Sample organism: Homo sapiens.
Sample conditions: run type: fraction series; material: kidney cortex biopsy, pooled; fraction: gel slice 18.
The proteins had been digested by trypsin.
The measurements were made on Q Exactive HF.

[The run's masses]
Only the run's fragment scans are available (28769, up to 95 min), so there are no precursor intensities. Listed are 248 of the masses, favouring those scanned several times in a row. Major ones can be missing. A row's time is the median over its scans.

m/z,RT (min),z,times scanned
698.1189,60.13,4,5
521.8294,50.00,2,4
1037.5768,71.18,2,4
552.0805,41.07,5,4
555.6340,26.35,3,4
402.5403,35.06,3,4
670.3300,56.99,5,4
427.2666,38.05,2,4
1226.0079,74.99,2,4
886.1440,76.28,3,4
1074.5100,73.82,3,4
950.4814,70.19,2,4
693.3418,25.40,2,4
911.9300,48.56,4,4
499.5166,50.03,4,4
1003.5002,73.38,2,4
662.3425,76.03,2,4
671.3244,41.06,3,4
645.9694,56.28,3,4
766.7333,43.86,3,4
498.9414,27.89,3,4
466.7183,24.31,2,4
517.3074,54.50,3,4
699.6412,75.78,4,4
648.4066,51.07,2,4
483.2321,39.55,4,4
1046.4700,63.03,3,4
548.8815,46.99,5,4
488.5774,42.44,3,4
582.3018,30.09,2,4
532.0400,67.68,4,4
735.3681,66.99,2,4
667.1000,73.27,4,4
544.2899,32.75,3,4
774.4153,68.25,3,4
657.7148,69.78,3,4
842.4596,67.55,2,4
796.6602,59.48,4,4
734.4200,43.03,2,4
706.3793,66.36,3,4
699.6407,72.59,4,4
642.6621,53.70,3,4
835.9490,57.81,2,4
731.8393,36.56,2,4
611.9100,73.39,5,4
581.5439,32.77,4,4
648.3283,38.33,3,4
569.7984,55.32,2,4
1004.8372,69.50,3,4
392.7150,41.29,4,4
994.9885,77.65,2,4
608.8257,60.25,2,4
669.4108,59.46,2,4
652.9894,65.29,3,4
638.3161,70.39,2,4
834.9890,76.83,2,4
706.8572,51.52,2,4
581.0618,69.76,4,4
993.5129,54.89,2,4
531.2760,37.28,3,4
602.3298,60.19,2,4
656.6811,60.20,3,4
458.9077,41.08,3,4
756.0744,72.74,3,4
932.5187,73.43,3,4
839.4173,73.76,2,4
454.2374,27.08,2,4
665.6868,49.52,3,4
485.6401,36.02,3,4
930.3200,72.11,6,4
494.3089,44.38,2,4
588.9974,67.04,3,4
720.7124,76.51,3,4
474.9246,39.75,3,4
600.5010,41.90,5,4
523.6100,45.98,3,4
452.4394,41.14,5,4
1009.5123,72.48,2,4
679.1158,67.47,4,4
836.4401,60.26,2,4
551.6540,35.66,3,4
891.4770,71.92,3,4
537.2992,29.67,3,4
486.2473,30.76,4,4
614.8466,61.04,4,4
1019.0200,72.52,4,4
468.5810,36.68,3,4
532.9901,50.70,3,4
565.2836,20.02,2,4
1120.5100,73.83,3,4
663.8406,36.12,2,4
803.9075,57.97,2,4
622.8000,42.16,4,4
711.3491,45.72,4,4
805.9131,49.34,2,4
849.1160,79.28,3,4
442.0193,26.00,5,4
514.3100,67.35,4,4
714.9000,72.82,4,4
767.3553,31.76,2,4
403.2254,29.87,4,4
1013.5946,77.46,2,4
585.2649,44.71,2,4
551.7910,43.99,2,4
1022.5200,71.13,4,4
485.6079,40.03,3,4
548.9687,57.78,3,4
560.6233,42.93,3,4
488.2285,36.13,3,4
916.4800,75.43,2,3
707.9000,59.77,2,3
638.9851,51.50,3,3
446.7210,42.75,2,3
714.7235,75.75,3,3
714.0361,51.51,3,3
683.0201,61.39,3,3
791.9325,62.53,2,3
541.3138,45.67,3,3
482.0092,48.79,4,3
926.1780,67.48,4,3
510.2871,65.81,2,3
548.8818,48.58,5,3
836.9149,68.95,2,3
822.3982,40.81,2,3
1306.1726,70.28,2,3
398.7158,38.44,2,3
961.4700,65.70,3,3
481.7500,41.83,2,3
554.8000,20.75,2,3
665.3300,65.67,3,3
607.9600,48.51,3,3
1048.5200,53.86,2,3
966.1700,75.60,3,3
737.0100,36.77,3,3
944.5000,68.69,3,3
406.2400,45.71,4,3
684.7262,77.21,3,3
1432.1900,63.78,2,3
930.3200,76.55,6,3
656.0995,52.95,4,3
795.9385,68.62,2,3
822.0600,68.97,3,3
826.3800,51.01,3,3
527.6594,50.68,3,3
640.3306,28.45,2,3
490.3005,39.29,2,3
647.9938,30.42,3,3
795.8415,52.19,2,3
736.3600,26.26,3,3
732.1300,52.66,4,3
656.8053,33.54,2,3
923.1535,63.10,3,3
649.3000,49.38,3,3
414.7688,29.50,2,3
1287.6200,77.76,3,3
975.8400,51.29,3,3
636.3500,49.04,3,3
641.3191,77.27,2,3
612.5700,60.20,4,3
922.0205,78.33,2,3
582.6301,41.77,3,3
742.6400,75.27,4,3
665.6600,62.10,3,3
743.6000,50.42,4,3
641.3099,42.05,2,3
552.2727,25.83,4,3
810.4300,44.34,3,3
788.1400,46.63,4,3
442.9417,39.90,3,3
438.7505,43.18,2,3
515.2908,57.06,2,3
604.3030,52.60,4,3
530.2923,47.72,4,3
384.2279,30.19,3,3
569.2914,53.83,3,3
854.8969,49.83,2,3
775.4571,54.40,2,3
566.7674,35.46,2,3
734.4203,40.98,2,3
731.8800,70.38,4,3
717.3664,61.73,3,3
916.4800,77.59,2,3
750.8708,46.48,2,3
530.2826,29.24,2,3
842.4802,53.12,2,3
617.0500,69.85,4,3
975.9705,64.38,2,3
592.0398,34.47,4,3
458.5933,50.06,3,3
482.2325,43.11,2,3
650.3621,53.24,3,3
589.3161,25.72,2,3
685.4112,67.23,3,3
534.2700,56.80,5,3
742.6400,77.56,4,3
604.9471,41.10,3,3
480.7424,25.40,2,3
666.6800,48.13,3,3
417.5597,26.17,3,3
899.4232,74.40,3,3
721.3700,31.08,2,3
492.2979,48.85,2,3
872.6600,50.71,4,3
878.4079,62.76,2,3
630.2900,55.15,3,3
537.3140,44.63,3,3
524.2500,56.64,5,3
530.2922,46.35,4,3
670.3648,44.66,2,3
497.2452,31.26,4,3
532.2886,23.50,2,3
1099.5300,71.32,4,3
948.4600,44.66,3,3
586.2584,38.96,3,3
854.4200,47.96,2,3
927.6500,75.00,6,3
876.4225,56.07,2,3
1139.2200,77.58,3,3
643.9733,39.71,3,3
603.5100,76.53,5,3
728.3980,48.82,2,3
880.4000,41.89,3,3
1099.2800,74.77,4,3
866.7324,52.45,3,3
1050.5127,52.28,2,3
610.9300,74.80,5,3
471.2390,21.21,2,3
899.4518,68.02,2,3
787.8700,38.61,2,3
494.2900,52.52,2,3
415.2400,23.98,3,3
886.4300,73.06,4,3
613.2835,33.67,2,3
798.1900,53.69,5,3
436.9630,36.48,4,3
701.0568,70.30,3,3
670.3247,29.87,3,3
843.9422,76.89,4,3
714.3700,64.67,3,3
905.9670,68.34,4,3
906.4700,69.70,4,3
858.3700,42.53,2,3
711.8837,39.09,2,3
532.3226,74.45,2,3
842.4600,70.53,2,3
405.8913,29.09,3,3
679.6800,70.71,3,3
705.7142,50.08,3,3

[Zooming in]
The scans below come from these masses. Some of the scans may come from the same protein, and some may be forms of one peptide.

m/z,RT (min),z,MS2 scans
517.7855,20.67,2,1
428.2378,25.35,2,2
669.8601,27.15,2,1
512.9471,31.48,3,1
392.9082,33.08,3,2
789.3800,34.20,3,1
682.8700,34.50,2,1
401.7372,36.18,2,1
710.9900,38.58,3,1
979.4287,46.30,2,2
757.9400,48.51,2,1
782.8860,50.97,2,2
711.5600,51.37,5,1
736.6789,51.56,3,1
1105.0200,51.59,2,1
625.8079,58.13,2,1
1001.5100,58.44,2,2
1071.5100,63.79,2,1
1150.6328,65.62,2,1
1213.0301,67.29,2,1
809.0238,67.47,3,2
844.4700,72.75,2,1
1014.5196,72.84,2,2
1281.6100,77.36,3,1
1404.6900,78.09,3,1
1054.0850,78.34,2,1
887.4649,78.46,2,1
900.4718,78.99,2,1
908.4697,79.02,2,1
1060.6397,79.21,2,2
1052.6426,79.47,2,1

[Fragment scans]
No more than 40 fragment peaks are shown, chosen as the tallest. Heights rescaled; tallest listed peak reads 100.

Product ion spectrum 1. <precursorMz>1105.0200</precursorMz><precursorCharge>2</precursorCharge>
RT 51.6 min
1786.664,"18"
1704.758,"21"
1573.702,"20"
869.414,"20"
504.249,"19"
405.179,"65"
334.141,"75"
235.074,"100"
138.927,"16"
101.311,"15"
Suggested sequence: SM(+15.99)VAVMDSDTTGKLGFEEFK isolated at M+1
Probability correct: 0.60
Lower-ranked matches: other [0.40]
Interpreted peaks: 1704.758 [y15]; 235.074 [b2]; 334.141 [b3]; 405.179 [b4]; 504.249 [b5]

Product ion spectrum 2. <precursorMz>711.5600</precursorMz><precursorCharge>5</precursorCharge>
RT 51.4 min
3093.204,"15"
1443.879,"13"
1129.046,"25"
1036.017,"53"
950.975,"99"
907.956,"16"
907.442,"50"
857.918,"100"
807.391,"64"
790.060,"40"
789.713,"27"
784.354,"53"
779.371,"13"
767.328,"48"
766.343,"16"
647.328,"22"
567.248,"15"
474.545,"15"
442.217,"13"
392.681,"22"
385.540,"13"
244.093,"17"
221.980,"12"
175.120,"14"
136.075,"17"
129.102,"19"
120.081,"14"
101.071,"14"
Suggested sequence: QQNVDQAVATLQGEGLSVTGTVC(+57.02)HVGKAEDRER isolated at M+1
Probability correct: 0.90
Lower-ranked matches: none
Interpreted peaks: 175.120 [y1]; 807.391 [y14++]; 857.918 [y15++]; 907.442 [y16++]; 950.975 [y17++]; 1036.017 [y19++]; 1129.046 [y21++]; 784.354 [b7]; 567.248 [b5-H2O]; 766.343 [b7-H2O]; 767.328 [b7-NH3]; 101.071 [a1]; 244.093 [int(DQ)]

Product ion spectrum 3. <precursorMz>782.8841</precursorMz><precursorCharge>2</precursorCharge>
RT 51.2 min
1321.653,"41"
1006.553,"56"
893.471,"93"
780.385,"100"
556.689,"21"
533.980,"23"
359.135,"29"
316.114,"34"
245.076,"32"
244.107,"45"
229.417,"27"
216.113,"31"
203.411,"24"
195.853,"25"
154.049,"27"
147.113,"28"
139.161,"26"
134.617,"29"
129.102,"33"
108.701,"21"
Suggested sequence: GWDEALLTMSKGEK
Probability correct: 0.90
Lower-ranked matches: none
Interpreted peaks: 147.113 [y1]; 780.385 [y7]; 893.471 [y8]; 1006.553 [y9]; 1321.653 [y12]; 244.107 [b2]; 359.135 [b3]; 129.102 [y1-H2O]; 216.113 [a2]; 245.076 [int(DE)]; 316.114 [int(DEA)]

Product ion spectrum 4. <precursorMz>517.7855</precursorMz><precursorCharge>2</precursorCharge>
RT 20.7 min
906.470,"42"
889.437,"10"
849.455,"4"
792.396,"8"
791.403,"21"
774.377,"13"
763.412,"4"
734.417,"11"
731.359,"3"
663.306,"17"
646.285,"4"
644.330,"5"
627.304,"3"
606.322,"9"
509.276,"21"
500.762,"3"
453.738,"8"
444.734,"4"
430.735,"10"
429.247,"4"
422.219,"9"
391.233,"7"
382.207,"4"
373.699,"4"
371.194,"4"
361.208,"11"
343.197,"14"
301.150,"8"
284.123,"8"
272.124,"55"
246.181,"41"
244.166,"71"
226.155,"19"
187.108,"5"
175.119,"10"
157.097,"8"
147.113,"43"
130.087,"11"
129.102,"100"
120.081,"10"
Suggested sequence: KGDKTNFPK
Probability correct: 0.99
Lower-ranked matches: none
Interpreted peaks: 147.113 [y1]; 244.166 [y2]; 391.233 [y3]; 606.322 [y5]; 734.417 [y6]; 849.455 [y7]; 906.470 [y8]; 453.738 [y8++]; 301.150 [b3]; 429.247 [b4]; 644.330 [b6]; 791.403 [b7]; 444.734 [b8++]; 129.102 [y1-H2O]; 130.087 [y1-NH3]; 226.155 [y2-H2O]; 889.437 [y8-NH3]; 284.123 [b3-NH3]; 627.304 [b6-NH3]; 774.377 [b7-NH3]; 763.412 [a7]; 509.276 [precursor-NH3++]; 120.081 [imm(F)]

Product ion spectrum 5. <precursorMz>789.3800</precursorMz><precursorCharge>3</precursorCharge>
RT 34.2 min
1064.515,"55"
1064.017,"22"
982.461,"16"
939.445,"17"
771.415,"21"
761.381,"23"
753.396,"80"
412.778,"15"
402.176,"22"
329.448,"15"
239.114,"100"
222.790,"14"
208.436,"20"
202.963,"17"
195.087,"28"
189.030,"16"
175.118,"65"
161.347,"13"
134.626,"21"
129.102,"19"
Suggested sequence: THYSNIEAN(+0.98)ESEEVRQFRR
Probability correct: 0.25
Lower-ranked matches: THYSNIEANESEEVRQFRR isolated at M+1 [0.15]; THYSNIEANESEEVRQ(+0.98)FRR [0.15]; THYSNIEANESEEVRQFR(+0.98)R [0.05]; other [0.40]
Interpreted peaks, assuming the first: 175.118 [y1]; 761.381 [y12++]; 939.445 [y15++]; 1064.515 [y17++]; 239.114 [b2]; 402.176 [b3]

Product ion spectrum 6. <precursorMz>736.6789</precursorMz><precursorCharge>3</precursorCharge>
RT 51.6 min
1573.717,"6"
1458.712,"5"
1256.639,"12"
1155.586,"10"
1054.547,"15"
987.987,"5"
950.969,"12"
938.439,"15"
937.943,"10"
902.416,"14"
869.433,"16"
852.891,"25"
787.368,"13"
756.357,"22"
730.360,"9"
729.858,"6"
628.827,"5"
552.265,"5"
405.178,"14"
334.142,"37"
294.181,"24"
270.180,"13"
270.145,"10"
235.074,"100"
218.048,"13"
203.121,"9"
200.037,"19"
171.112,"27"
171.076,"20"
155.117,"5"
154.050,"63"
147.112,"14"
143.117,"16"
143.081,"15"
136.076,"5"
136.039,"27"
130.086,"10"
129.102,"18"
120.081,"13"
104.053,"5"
Suggested sequence: SM(+15.99)VAVMDSDTTGKLGFEEFK
Probability correct: 0.99
Lower-ranked matches: none
Interpreted peaks: 147.112 [y1]; 294.181 [y2]; 552.265 [y4]; 756.357 [y6]; 869.433 [y7]; 1054.547 [y9]; 1155.586 [y10]; 1256.639 [y11]; 628.827 [y11++]; 1458.712 [y13]; 729.858 [y13++]; 1573.717 [y14]; 787.368 [y14++]; 852.891 [y15++]; 902.416 [y16++]; 937.943 [y17++]; 235.074 [b2]; 334.142 [b3]; 405.178 [b4]; 129.102 [y1-H2O]; 130.086 [y1-NH3]; 171.076 [b2-CH4SO]; 270.145 [b3-CH4SO]; 143.117 [int(VA-CO)]; 171.112 [int(VA)]; 270.180 [int(VAV)]; 104.053 [imm(M)]; 120.081 [imm(F)]; 730.360 [y13++ isotope]; 938.439 [y17++ isotope]

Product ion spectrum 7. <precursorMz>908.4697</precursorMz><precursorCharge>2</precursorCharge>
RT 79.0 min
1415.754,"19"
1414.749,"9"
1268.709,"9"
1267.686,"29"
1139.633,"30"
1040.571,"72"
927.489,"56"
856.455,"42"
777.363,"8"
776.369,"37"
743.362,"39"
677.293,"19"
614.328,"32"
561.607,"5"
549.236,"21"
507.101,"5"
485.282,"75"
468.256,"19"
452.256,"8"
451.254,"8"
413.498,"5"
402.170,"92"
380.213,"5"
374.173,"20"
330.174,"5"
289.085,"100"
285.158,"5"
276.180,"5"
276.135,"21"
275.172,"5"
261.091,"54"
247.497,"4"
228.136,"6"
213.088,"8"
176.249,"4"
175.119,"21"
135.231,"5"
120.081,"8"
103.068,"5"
Suggested sequence: (+26.02)-DM(+15.99)LFQVLALEEPNVR
Probability correct: 0.90
Lower-ranked matches: none
Interpreted peaks: 175.119 [y1]; 485.282 [y4]; 614.328 [y5]; 743.362 [y6]; 856.455 [y7]; 927.489 [y8]; 1040.571 [y9]; 1139.633 [y10]; 1267.686 [y11]; 1414.749 [y12]; 289.085 [b2]; 402.170 [b3]; 549.236 [b4]; 677.293 [b5]; 776.369 [b6]; 468.256 [y4-NH3]; 261.091 [a2]; 374.173 [a3]; 228.136 [int(QV)]; 276.135 [int(FQ)]; 120.081 [imm(F)]

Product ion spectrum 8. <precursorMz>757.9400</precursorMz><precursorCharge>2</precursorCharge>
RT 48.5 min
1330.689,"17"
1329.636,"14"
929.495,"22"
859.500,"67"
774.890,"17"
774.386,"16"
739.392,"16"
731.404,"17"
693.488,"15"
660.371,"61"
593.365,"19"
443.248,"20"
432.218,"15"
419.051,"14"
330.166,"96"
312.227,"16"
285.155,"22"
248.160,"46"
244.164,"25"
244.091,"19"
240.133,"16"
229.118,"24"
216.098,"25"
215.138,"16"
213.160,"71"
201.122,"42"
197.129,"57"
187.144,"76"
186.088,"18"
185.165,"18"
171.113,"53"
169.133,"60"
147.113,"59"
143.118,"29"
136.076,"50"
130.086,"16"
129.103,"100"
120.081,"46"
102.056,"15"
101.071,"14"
Suggested sequence: TLDINVKAPALMTK
Probability correct: 0.90
Lower-ranked matches: none
Interpreted peaks: 147.113 [y1]; 248.160 [y2]; 660.371 [y6]; 731.404 [y7]; 859.500 [y8]; 215.138 [b2]; 330.166 [b3]; 443.248 [b4]; 129.103 [y1-H2O]; 130.086 [y1-NH3]; 197.129 [b2-H2O]; 187.144 [a2]; 201.122 [int(LD-CO)]; 229.118 [int(LD)]; 240.133 [int(APA)]

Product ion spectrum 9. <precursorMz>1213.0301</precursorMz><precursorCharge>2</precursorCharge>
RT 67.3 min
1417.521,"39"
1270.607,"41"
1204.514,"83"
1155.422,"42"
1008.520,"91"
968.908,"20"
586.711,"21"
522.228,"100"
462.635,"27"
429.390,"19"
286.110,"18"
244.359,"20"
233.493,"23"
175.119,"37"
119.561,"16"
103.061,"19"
Suggested sequence: RYSDESGNMDFDNFISC(+57.02)LVR
Probability correct: 0.60
Lower-ranked matches: other [0.40]
Interpreted peaks: 175.119 [y1]; 1008.520 [y8]; 1270.607 [y10]; 522.228 [b4]; 1155.422 [b10]; 1417.521 [b12]; 1204.514 [precursor-NH3++]

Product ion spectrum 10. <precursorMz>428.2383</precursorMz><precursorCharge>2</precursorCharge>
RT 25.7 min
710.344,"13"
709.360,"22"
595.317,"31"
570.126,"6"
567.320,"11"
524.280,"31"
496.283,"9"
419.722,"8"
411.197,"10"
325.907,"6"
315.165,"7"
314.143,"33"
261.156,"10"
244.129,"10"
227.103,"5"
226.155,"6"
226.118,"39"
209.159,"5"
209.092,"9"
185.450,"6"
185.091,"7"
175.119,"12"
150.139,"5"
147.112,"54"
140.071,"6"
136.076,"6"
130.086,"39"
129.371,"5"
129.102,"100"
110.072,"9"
Suggested sequence: (+42.01)-RDPLANK
Probability correct: 0.80
Lower-ranked matches: other [0.20]
Interpreted peaks: 147.112 [y1]; 261.156 [y2]; 314.143 [b2]; 411.197 [b3]; 524.280 [b4]; 595.317 [b5]; 709.360 [b6]; 129.102 [y1-H2O]; 130.086 [y1-NH3]; 244.129 [y2-NH3]; 315.165 [y3-NH3]; 496.283 [a4]; 567.320 [a5]; 419.722 [precursor-NH3++]

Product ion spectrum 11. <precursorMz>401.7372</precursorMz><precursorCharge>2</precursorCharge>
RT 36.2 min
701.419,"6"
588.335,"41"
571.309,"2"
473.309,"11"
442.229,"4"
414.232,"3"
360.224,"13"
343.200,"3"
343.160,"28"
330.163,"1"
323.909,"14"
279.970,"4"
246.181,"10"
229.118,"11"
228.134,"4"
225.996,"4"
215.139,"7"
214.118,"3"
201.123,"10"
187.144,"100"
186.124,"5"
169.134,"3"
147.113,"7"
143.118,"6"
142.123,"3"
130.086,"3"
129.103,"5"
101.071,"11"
Relative to scan 8, this peptide measures about 712.41 Da lighter. The peaks in common include scan 8's b2, b3 and y1.
Suggested sequence: TLDINVK
Probability correct: 0.99
Lower-ranked matches: none
Interpreted peaks: 147.113 [y1]; 246.181 [y2]; 360.224 [y3]; 473.309 [y4]; 588.335 [y5]; 701.419 [y6]; 215.139 [b2]; 330.163 [b3]; 129.103 [y1-H2O]; 130.086 [y1-NH3]; 343.200 [y3-NH3]; 571.309 [y5-NH3]; 187.144 [a2]; 186.124 [int(NV-CO)]; 201.123 [int(LD-CO)]; 214.118 [int(NV)]; 228.134 [int(IN)]; 229.118 [int(LD)]; 343.160 [int(DIN)]; 442.229 [int(DINV)]

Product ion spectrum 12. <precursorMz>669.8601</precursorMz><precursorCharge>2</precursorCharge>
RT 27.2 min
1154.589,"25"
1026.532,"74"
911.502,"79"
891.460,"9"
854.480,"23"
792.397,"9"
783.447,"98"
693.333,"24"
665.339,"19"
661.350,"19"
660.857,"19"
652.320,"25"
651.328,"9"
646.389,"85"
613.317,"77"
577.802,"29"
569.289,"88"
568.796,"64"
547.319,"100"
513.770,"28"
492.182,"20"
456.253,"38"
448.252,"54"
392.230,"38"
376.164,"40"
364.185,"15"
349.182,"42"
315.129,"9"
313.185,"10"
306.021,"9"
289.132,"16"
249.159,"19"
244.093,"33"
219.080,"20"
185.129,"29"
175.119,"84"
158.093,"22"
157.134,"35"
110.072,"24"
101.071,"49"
Suggested sequence: LAQDGAHVVVSSR
Probability correct: 0.99
Lower-ranked matches: none
Interpreted peaks: 175.119 [y1]; 349.182 [y3]; 448.252 [y4]; 547.319 [y5]; 646.389 [y6]; 783.447 [y7]; 392.230 [y7++]; 854.480 [y8]; 911.502 [y9]; 456.253 [y9++]; 1026.532 [y10]; 513.770 [y10++]; 1154.589 [y11]; 577.802 [y11++]; 613.317 [y12++]; 185.129 [b2]; 313.185 [b3]; 693.333 [b7]; 792.397 [b8]; 891.460 [b9]; 158.093 [y1-NH3]; 568.796 [y11-H2O++]; 569.289 [y11-NH3++]; 157.134 [a2]; 665.339 [a7]; 660.857 [precursor-H2O++]; 661.350 [precursor-NH3++]; 244.093 [int(QD)]; 315.129 [int(AQD)]; 101.071 [imm(Q)]; 110.072 [imm(H)]

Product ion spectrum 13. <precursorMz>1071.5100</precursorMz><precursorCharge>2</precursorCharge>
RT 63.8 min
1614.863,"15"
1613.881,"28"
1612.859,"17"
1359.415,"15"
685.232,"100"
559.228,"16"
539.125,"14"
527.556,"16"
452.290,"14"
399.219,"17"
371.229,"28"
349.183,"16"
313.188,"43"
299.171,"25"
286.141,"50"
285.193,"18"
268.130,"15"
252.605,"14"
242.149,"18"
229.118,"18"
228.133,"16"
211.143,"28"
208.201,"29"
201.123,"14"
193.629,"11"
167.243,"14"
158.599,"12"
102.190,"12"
Suggested sequence: unidentified

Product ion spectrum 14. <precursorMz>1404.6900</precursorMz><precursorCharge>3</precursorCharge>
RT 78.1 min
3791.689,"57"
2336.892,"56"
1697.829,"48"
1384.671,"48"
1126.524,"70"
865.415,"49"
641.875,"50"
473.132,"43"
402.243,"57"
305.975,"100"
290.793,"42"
Suggested sequence: TLMMFVTVSGSPTEKETEEITSLWQGSLFNANYDVQR isolated at M+3
Probability correct: 0.60
Lower-ranked matches: other [0.40]
Interpreted peaks: 402.243 [y3]; 865.415 [y7]; 1126.524 [y9]; 1697.829 [y14]

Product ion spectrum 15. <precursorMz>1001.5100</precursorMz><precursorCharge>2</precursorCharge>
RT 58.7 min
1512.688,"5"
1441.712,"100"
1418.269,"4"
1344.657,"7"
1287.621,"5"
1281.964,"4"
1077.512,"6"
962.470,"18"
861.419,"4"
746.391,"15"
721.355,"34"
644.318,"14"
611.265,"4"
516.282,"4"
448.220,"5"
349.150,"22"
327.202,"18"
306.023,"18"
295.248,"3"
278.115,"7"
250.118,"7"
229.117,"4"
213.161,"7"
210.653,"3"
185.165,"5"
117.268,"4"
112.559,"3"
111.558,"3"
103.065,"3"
Suggested sequence: VLNYAPGPLDTDMQQLAR
Probability correct: 0.99
Lower-ranked matches: none
Interpreted peaks: 746.391 [y6]; 861.419 [y7]; 962.470 [y8]; 1077.512 [y9]; 1287.621 [y11]; 644.318 [y11++]; 1344.657 [y12]; 1441.712 [y13]; 721.355 [y13++]; 213.161 [b2]; 327.202 [b3]; 185.165 [a2]; 229.117 [int(LD)]; 250.118 [int(NY-CO)]; 278.115 [int(NY)]; 349.150 [int(NYA)]

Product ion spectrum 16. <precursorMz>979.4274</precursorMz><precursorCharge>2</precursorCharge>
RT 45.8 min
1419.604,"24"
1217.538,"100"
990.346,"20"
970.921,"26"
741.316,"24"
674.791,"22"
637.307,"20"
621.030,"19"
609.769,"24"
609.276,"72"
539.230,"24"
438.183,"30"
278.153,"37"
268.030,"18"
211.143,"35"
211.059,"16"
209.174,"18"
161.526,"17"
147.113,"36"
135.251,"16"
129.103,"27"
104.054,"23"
Suggested sequence: (+26.02)-LAEQAERYDDMATC(+57.02)MK
Probability correct: 0.30
Lower-ranked matches: other [0.70]
Interpreted peaks: 147.113 [y1]; 278.153 [y2]; 438.183 [y3]; 539.230 [y4]; 211.143 [b2]; 1217.538 [b10]; 609.276 [b10++]; 674.791 [b11++]; 129.103 [y1-H2O]; 104.054 [imm(M)]

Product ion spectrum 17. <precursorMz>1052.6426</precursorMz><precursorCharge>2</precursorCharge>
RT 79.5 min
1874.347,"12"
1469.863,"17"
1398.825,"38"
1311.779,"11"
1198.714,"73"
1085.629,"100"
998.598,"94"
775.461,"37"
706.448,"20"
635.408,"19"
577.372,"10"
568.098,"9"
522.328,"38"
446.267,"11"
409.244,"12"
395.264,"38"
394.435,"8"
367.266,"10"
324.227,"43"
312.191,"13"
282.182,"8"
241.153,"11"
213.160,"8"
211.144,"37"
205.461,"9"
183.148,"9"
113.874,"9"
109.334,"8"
Suggested sequence: (+26.02)-TLAPLLASLLSPGSVLVLSAR
Probability correct: 0.85
Lower-ranked matches: other [0.15]
Interpreted peaks: 446.267 [y4]; 998.598 [y10]; 1085.629 [y11]; 1198.714 [y12]; 1311.779 [y13]; 1398.825 [y14]; 1469.863 [y15]; 241.153 [b2]; 312.191 [b3]; 409.244 [b4]; 522.328 [b5]; 635.408 [b6]; 706.448 [b7]; 775.461 [b8-H2O]; 213.160 [a2]; 183.148 [int(PL-CO)]; 211.144 [int(PL)]; 282.182 [int(LAP)]; 324.227 [int(PLL)]; 395.264 [int(LAPL)]

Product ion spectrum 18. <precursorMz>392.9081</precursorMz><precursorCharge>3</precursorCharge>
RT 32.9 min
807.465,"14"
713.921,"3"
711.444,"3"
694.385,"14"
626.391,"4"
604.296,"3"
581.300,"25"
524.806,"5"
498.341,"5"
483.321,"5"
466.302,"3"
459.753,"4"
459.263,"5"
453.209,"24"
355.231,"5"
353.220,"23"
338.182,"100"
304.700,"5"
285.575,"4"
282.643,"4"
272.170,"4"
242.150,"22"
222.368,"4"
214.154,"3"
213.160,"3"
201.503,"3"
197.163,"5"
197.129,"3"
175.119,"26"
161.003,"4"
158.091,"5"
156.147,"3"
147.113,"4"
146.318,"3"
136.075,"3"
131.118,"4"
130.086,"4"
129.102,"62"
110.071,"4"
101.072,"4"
Suggested sequence: KLQLIKDYR
Probability correct: 0.99
Lower-ranked matches: none
Interpreted peaks: 175.119 [y1]; 338.182 [y2]; 453.209 [y3]; 581.300 [y4]; 694.385 [y5]; 807.465 [y6]; 524.806 [y8++]; 483.321 [b4]; 158.091 [y1-NH3]; 282.643 [y4-NH3++]; 459.263 [y7-H2O++]; 459.753 [y7-NH3++]; 353.220 [b3-NH3]; 466.302 [b4-NH3]; 214.154 [int(LQ-CO)]; 242.150 [int(LQ)]; 355.231 [int(LQL)]; 101.072 [imm(Q)]; 136.075 [imm(Y)]

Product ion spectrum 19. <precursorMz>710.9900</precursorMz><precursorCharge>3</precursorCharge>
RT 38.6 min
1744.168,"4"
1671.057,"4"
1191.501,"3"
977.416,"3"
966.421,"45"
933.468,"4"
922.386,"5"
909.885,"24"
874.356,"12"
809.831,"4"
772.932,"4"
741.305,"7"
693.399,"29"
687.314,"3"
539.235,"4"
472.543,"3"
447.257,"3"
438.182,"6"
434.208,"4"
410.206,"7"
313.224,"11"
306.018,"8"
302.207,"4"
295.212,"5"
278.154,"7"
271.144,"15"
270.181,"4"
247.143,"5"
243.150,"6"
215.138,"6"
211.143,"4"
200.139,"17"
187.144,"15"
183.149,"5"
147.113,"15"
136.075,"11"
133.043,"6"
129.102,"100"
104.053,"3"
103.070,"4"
Suggested sequence: AKLAEQAERYDDMATC(+57.02)MK
Probability correct: 0.99
Lower-ranked matches: none
Interpreted peaks: 147.113 [y1]; 278.154 [y2]; 438.182 [y3]; 539.235 [y4]; 741.305 [y6]; 809.831 [y13++]; 874.356 [y14++]; 909.885 [y15++]; 966.421 [y16++]; 200.139 [b2]; 313.224 [b3]; 129.102 [y1-H2O]; 295.212 [b3-H2O]; 687.314 [b12-NH3++]; 104.053 [imm(M)]; 133.043 [imm(C(cam))]; 136.075 [imm(Y)]

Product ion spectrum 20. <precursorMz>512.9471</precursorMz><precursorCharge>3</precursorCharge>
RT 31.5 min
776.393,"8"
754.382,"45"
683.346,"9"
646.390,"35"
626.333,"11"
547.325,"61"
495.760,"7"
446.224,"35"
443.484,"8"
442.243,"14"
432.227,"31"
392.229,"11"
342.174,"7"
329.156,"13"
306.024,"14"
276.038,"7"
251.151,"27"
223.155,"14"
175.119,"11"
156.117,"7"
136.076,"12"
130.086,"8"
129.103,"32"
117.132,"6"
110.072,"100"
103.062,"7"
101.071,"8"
Suggested sequence: (+42.01)-RLAQDGAHVVVSSR
Probability correct: 0.35
Lower-ranked matches: other [0.65]
Interpreted peaks: 175.119 [y1]; 547.325 [y5]; 646.390 [y6]; 392.229 [y7++]; 626.333 [b5]; 683.346 [b6]; 342.174 [b6++]; 754.382 [b7]; 446.224 [b8++]; 495.760 [b9++]; 101.071 [imm(Q)]; 110.072 [imm(H)]

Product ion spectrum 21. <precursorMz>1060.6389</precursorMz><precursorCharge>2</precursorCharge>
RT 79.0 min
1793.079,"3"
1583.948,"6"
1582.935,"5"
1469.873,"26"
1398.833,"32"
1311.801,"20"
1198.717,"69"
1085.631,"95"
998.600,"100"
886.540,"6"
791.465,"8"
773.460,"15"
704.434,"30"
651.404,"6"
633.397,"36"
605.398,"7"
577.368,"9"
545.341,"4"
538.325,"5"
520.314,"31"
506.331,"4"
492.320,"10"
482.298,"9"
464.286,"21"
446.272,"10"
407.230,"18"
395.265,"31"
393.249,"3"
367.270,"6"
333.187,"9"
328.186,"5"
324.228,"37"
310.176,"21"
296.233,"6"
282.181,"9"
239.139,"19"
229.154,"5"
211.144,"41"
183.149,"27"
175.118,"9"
Suggested sequence: (+42.01)-TLAPLLASLLSPGSVLVLSAR
Probability correct: 0.25
Lower-ranked matches: other [0.75]
Interpreted peaks: 175.118 [y1]; 333.187 [y3]; 446.272 [y4]; 545.341 [y5]; 998.600 [y10]; 1085.631 [y11]; 1198.717 [y12]; 1311.801 [y13]; 1398.833 [y14]; 1469.873 [y15]; 1793.079 [y18]; 328.186 [b3]; 538.325 [b5]; 651.404 [b6]; 239.139 [b2-H2O]; 310.176 [b3-H2O]; 407.230 [b4-H2O]; 520.314 [b5-H2O]; 633.397 [b6-H2O]; 704.434 [b7-H2O]; 791.465 [b8-H2O]; 229.154 [a2]; 183.149 [int(PL-CO)]; 211.144 [int(PL)]; 282.181 [int(LAP)]; 324.228 [int(PLL)]; 395.265 [int(LAPL)]; 482.298 [int(PLLAS)]

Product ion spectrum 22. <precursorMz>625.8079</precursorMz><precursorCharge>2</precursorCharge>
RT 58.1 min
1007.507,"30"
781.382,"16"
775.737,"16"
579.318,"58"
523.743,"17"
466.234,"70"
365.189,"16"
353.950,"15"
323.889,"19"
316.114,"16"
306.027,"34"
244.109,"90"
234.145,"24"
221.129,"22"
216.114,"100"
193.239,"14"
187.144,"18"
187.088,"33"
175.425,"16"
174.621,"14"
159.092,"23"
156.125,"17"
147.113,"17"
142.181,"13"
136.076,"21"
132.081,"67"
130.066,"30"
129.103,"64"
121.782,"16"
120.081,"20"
Compared with scan 3, the neutral mass is about 314.15 Da lighter. Recurring here: that scan's b2 and y1. Moved by the same mass: scan 3's y7 to 466.234 (y4 here), y8 to 579.318 (y5 here), y12 to 1007.507 (y9 here).
Suggested sequence: GWDEALLTMSK
Probability correct: 0.99
Lower-ranked matches: none
Interpreted peaks: 147.113 [y1]; 234.145 [y2]; 365.189 [y3]; 466.234 [y4]; 579.318 [y5]; 1007.507 [y9]; 244.109 [b2]; 129.103 [y1-H2O]; 216.114 [a2]; 316.114 [int(DEA)]; 159.092 [imm(W)]

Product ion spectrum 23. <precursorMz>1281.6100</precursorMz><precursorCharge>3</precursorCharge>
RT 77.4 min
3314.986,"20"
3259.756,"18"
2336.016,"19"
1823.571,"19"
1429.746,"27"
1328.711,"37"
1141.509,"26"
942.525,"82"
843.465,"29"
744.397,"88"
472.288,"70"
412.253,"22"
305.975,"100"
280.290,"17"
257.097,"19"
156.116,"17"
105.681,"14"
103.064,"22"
Suggested sequence: LGEPEDC(+57.02)AGIVSFLC(+57.02)SEDASYITGETVVVGGGTPSRL
Probability correct: 0.60
Lower-ranked matches: other [0.40]
Interpreted peaks: 472.288 [y4]; 744.397 [y8]; 843.465 [y9]; 942.525 [y10]; 1328.711 [y14]; 1429.746 [y15]; 1141.509 [b11]

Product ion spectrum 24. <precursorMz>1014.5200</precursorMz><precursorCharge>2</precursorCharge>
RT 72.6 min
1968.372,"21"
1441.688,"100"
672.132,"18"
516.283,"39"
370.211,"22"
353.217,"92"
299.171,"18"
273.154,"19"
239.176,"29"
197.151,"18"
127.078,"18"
Suggested sequence: (+26.02)-VLNYAPGPLDTDMQQLAR
Probability correct: 0.40
Lower-ranked matches: other [0.60]
Interpreted peaks: 1441.688 [y13]; 239.176 [b2]; 353.217 [b3]; 516.283 [b4]; 370.211 [int(QQL)]

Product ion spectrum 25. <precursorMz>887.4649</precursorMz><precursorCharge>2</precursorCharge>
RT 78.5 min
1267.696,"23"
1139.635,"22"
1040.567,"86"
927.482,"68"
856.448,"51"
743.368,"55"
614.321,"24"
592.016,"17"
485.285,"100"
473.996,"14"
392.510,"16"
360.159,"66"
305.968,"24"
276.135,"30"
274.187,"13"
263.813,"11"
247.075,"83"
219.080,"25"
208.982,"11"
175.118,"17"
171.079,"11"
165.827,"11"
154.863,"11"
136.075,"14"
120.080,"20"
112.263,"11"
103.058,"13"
Compared with scan 7, this peptide measures about 42.01 Da lighter. Recurring here: that scan's y4, y5, y6, y7, y8, y9, y10 and y11. Shifted by that mass: scan 7's b2 to 247.075, b3 to 360.159.
Suggested sequence: DMLFQVLALEEPNVR
Probability correct: 0.99
Lower-ranked matches: none
Interpreted peaks: 175.118 [y1]; 274.187 [y2]; 485.285 [y4]; 614.321 [y5]; 743.368 [y6]; 856.448 [y7]; 927.482 [y8]; 1040.567 [y9]; 1139.635 [y10]; 1267.696 [y11]; 247.075 [b2]; 360.159 [b3]; 219.080 [a2]; 276.135 [int(FQ)]; 120.080 [imm(F)]

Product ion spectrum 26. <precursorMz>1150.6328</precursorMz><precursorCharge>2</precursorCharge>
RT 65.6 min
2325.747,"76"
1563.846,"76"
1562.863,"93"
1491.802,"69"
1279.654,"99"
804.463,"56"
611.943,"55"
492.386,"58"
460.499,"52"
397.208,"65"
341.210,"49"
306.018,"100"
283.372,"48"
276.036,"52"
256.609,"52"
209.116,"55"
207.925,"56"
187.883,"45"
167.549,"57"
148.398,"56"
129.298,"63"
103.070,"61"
Suggested sequence: DPLANKVALVTASTDGIGFAIAR
Probability correct: 0.60
Lower-ranked matches: other [0.40]
Interpreted peaks: 804.463 [y8]; 1279.654 [y13]; 1491.802 [y15]; 1562.863 [y16]; 397.208 [b4]

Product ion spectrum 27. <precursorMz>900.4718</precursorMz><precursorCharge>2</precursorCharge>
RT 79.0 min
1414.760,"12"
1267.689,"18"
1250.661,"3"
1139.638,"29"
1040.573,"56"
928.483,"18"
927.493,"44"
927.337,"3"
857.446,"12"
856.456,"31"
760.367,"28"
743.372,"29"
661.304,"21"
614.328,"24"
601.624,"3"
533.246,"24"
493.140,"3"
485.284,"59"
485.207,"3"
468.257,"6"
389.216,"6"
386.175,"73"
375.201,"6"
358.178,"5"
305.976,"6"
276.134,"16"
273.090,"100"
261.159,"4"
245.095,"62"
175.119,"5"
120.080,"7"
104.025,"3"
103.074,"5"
Against scan 7, the neutral mass is about 16.00 Da lighter. Recurring here: that scan's y5, y6, y7, y8, y9, y10, y11 and y12. Shifted by that mass: scan 7's b2 to 273.090, b3 to 386.175, b4 to 533.246, b5 to 661.304, b6 to 760.367.
Suggested sequence: (+26.02)-DMLFQVLALEEPNVR
Probability correct: 0.90
Lower-ranked matches: none
Interpreted peaks: 175.119 [y1]; 485.284 [y4]; 614.328 [y5]; 743.372 [y6]; 856.456 [y7]; 927.493 [y8]; 1040.573 [y9]; 1139.638 [y10]; 1267.689 [y11]; 1414.760 [y12]; 273.090 [b2]; 386.175 [b3]; 533.246 [b4]; 661.304 [b5]; 760.367 [b6]; 468.257 [y4-NH3]; 1250.661 [y11-NH3]; 245.095 [a2]; 358.178 [a3]; 261.159 [int(LF)]; 276.134 [int(FQ)]; 375.201 [int(FQV)]; 389.216 [int(LFQ)]; 120.080 [imm(F)]

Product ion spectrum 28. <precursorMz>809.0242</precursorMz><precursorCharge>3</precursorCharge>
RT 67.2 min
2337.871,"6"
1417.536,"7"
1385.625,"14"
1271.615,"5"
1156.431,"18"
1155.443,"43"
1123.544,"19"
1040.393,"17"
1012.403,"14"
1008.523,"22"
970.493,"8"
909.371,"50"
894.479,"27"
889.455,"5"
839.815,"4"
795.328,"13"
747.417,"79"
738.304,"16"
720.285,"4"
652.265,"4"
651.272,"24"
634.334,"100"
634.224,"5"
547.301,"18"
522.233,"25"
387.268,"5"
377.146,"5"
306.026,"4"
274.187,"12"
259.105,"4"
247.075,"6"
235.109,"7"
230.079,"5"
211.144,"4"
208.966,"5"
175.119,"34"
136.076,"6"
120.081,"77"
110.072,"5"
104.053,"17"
Suggested sequence: RYSDESGNMDFDNFISC(+57.02)LVR
Probability correct: 0.99
Lower-ranked matches: none
Interpreted peaks: 175.119 [y1]; 274.187 [y2]; 387.268 [y3]; 547.301 [y4]; 634.334 [y5]; 747.417 [y6]; 894.479 [y7]; 1008.523 [y8]; 1123.544 [y9]; 1385.625 [y11]; 522.233 [b4]; 651.272 [b5]; 738.304 [b6]; 795.328 [b7]; 909.371 [b8]; 1040.393 [b9]; 1155.443 [b10]; 1417.536 [b12]; 839.815 [b14++]; 720.285 [b6-H2O]; 230.079 [int(DN)]; 247.075 [int(MD)]; 259.105 [int(SGN)]; 377.146 [int(FDN)]; 104.053 [imm(M)]; 120.081 [imm(F)]; 136.076 [imm(Y)]

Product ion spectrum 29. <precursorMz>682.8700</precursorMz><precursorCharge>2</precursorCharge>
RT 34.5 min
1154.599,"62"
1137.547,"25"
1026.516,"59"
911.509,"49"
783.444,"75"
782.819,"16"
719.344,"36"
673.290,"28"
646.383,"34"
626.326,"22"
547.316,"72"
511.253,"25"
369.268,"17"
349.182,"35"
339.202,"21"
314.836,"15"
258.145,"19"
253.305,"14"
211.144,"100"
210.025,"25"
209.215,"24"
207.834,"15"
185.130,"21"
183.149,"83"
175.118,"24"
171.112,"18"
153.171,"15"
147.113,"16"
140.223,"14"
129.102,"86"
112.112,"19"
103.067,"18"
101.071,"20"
Compared with scan 12, this peptide measures about 26.02 Da heavier. Shared peaks include that scan's y1, y3, y5, y6, y7, y9, y10 and y11. Moved by the same mass: that scan's b2 to 211.144, b3 to 339.202, b7 to 719.344.
Suggested sequence: (+26.02)-LAQDGAHVVVSSR
Probability correct: 0.60
Lower-ranked matches: other [0.40]
Interpreted peaks: 175.118 [y1]; 349.182 [y3]; 547.316 [y5]; 646.383 [y6]; 783.444 [y7]; 911.509 [y9]; 1026.516 [y10]; 1154.599 [y11]; 211.144 [b2]; 339.202 [b3]; 511.253 [b5]; 719.344 [b7]; 1137.547 [y11-NH3]; 112.112 [a1]; 183.149 [a2]; 101.071 [imm(Q)]

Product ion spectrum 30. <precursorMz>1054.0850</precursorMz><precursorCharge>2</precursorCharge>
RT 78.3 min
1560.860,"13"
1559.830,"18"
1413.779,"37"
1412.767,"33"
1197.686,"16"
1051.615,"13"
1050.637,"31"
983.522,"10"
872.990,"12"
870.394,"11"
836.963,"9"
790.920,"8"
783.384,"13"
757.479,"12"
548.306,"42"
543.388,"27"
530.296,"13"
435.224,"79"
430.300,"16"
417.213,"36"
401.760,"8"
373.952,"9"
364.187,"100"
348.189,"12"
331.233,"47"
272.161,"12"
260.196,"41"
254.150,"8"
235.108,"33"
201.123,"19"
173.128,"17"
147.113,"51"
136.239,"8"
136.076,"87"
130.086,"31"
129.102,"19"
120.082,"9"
Suggested sequence: SLYALFSQFGHVVDIVALK
Probability correct: 0.99
Lower-ranked matches: none
Interpreted peaks: 147.113 [y1]; 260.196 [y2]; 331.233 [y3]; 430.300 [y4]; 543.388 [y5]; 757.479 [y7]; 1050.637 [y10]; 1197.686 [y11]; 1412.767 [y13]; 1559.830 [y14]; 836.963 [y15++]; 201.123 [b2]; 364.187 [b3]; 435.224 [b4]; 548.306 [b5]; 129.102 [y1-H2O]; 130.086 [y1-NH3]; 417.213 [b4-H2O]; 530.296 [b5-H2O]; 173.128 [a2]; 235.108 [int(YA)]; 348.189 [int(LYA)]; 120.082 [imm(F)]; 136.076 [imm(Y)]; 1413.779 [y13 isotope]

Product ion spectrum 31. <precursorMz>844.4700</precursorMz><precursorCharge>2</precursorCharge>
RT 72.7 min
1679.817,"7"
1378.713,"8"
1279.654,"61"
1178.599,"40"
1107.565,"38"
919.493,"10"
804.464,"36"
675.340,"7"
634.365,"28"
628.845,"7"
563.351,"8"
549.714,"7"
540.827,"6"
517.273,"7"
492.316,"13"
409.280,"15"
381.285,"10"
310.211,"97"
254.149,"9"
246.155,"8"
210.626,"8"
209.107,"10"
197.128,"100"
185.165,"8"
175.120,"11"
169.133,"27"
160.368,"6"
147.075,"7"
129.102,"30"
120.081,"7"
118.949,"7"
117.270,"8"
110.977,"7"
Suggested sequence: (+26.02)-VALVTASTDGIGFAIAR
Probability correct: 0.85
Lower-ranked matches: other [0.15]
Interpreted peaks: 175.120 [y1]; 246.155 [y2]; 634.365 [y6]; 804.464 [y8]; 919.493 [y9]; 1107.565 [y11]; 1178.599 [y12]; 1279.654 [y13]; 1378.713 [y14]; 197.128 [b2]; 310.211 [b3]; 409.280 [b4]; 492.316 [b5-H2O]; 563.351 [b6-H2O]; 169.133 [a2]; 381.285 [a4]; 120.081 [imm(F)]

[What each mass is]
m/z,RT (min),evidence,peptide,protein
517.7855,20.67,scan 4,KGDKTNFPK,FKBP3
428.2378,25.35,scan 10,(+42.01)-RDPLANK (uncertain),"DHRS4, if the peptide is right"
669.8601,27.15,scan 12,LAQDGAHVVVSSR,DHRS4
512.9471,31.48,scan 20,(+42.01)-RLAQDGAHVVVSSR (only a guess),"DHRS4, if the peptide is right"
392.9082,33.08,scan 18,KLQLIKDYR,YWHAQ
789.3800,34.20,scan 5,THYSNIEAN(+0.98)ESEEVRQFRR (only a guess),"CAPNS1, if the peptide is right"
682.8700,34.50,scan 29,(+26.02)-LAQDGAHVVVSSR (uncertain),"DHRS4, if the peptide is right"
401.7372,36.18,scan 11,TLDINVK,DHRS4 (or a close relative)
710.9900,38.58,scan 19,AKLAEQAERYDDMATC(+57.02)MK,YWHAQ
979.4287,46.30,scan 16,(+26.02)-LAEQAERYDDMATC(+57.02)MK (only a guess),"YWHAQ, if the peptide is right"
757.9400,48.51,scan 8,TLDINVKAPALMTK,DHRS4 (or a close relative)
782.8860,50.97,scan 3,GWDEALLTMSKGEK,FKBP3
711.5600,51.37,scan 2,QQNVDQAVATLQGEGLSVTGTVC(+57.02)HVGKAEDRER isolated at M+1,DHRS4 (or a close relative)
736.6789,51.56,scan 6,SM(+15.99)VAVMDSDTTGKLGFEEFK,CAPNS1
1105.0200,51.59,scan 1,SM(+15.99)VAVMDSDTTGKLGFEEFK isolated at M+1 (uncertain),"CAPNS1, if the peptide is right"
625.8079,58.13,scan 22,GWDEALLTMSK,FKBP3
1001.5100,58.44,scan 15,VLNYAPGPLDTDMQQLAR,SPR
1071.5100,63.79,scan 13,unknown,-
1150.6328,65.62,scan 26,DPLANKVALVTASTDGIGFAIAR (uncertain),"DHRS4, if the peptide is right"
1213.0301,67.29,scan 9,RYSDESGNMDFDNFISC(+57.02)LVR (uncertain),"CAPNS1, if the peptide is right"
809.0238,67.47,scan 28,RYSDESGNMDFDNFISC(+57.02)LVR,CAPNS1
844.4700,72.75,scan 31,(+26.02)-VALVTASTDGIGFAIAR,DHRS4 (or a close relative)
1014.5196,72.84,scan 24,(+26.02)-VLNYAPGPLDTDMQQLAR (only a guess),"SPR, if the peptide is right"
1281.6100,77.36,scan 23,LGEPEDC(+57.02)AGIVSFLC(+57.02)SEDASYITGETVVVGGGTPSRL (uncertain),"DHRS4, if the peptide is right"
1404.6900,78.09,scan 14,TLMMFVTVSGSPTEKETEEITSLWQGSLFNANYDVQR isolated at M+3 (uncertain),"MESD, if the peptide is right"
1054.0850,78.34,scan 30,SLYALFSQFGHVVDIVALK,SNRPB2
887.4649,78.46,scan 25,DMLFQVLALEEPNVR,SPR
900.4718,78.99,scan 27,(+26.02)-DMLFQVLALEEPNVR,SPR
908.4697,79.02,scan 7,(+26.02)-DM(+15.99)LFQVLALEEPNVR,SPR
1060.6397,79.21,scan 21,(+42.01)-TLAPLLASLLSPGSVLVLSAR (only a guess),"SPR, if the peptide is right"
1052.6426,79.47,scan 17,(+26.02)-TLAPLLASLLSPGSVLVLSAR,SPR

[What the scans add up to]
- Scans 2, 8, 11, 12 and 31: 5 peptides of Dehydrogenase/reductase SDR family member 4 (DHRS4, Q9BTZ2). These scans cover residues 34-50, 52-64, 66-98 and 137-150 of its 278 residues. 4 of the peptides could also come from a close relative. Scans 10, 20, 23, 26 and 29 may belong here too.
- Scans 3, 4 and 22: 3 peptides of Peptidyl-prolyl cis-trans isomerase FKBP3 (FKBP3, Q00688). These scans cover residues 118-126 and 174-187 of its 224 residues.
- Scans 6 and 28: 2 peptides of Calpain small subunit 1 (CAPNS1, P04632). These scans cover residues 146-165 and 216-235 of its 268 residues. Scans 1, 5 and 9 may belong here too.
- Scans 7, 15, 17, 25 and 27: 3 peptides of Sepiapterin reductase (SPR, P35270). These scans cover residues 22-42 and 178-210 of its 261 residues. Scans 21 and 24 may belong here too.
- Scans 18 and 19: 2 peptides of 14-3-3 protein theta (YWHAQ, P27348). These scans cover residues 10-27 and 75-83 of its 245 residues. Scan 16 may belong here too.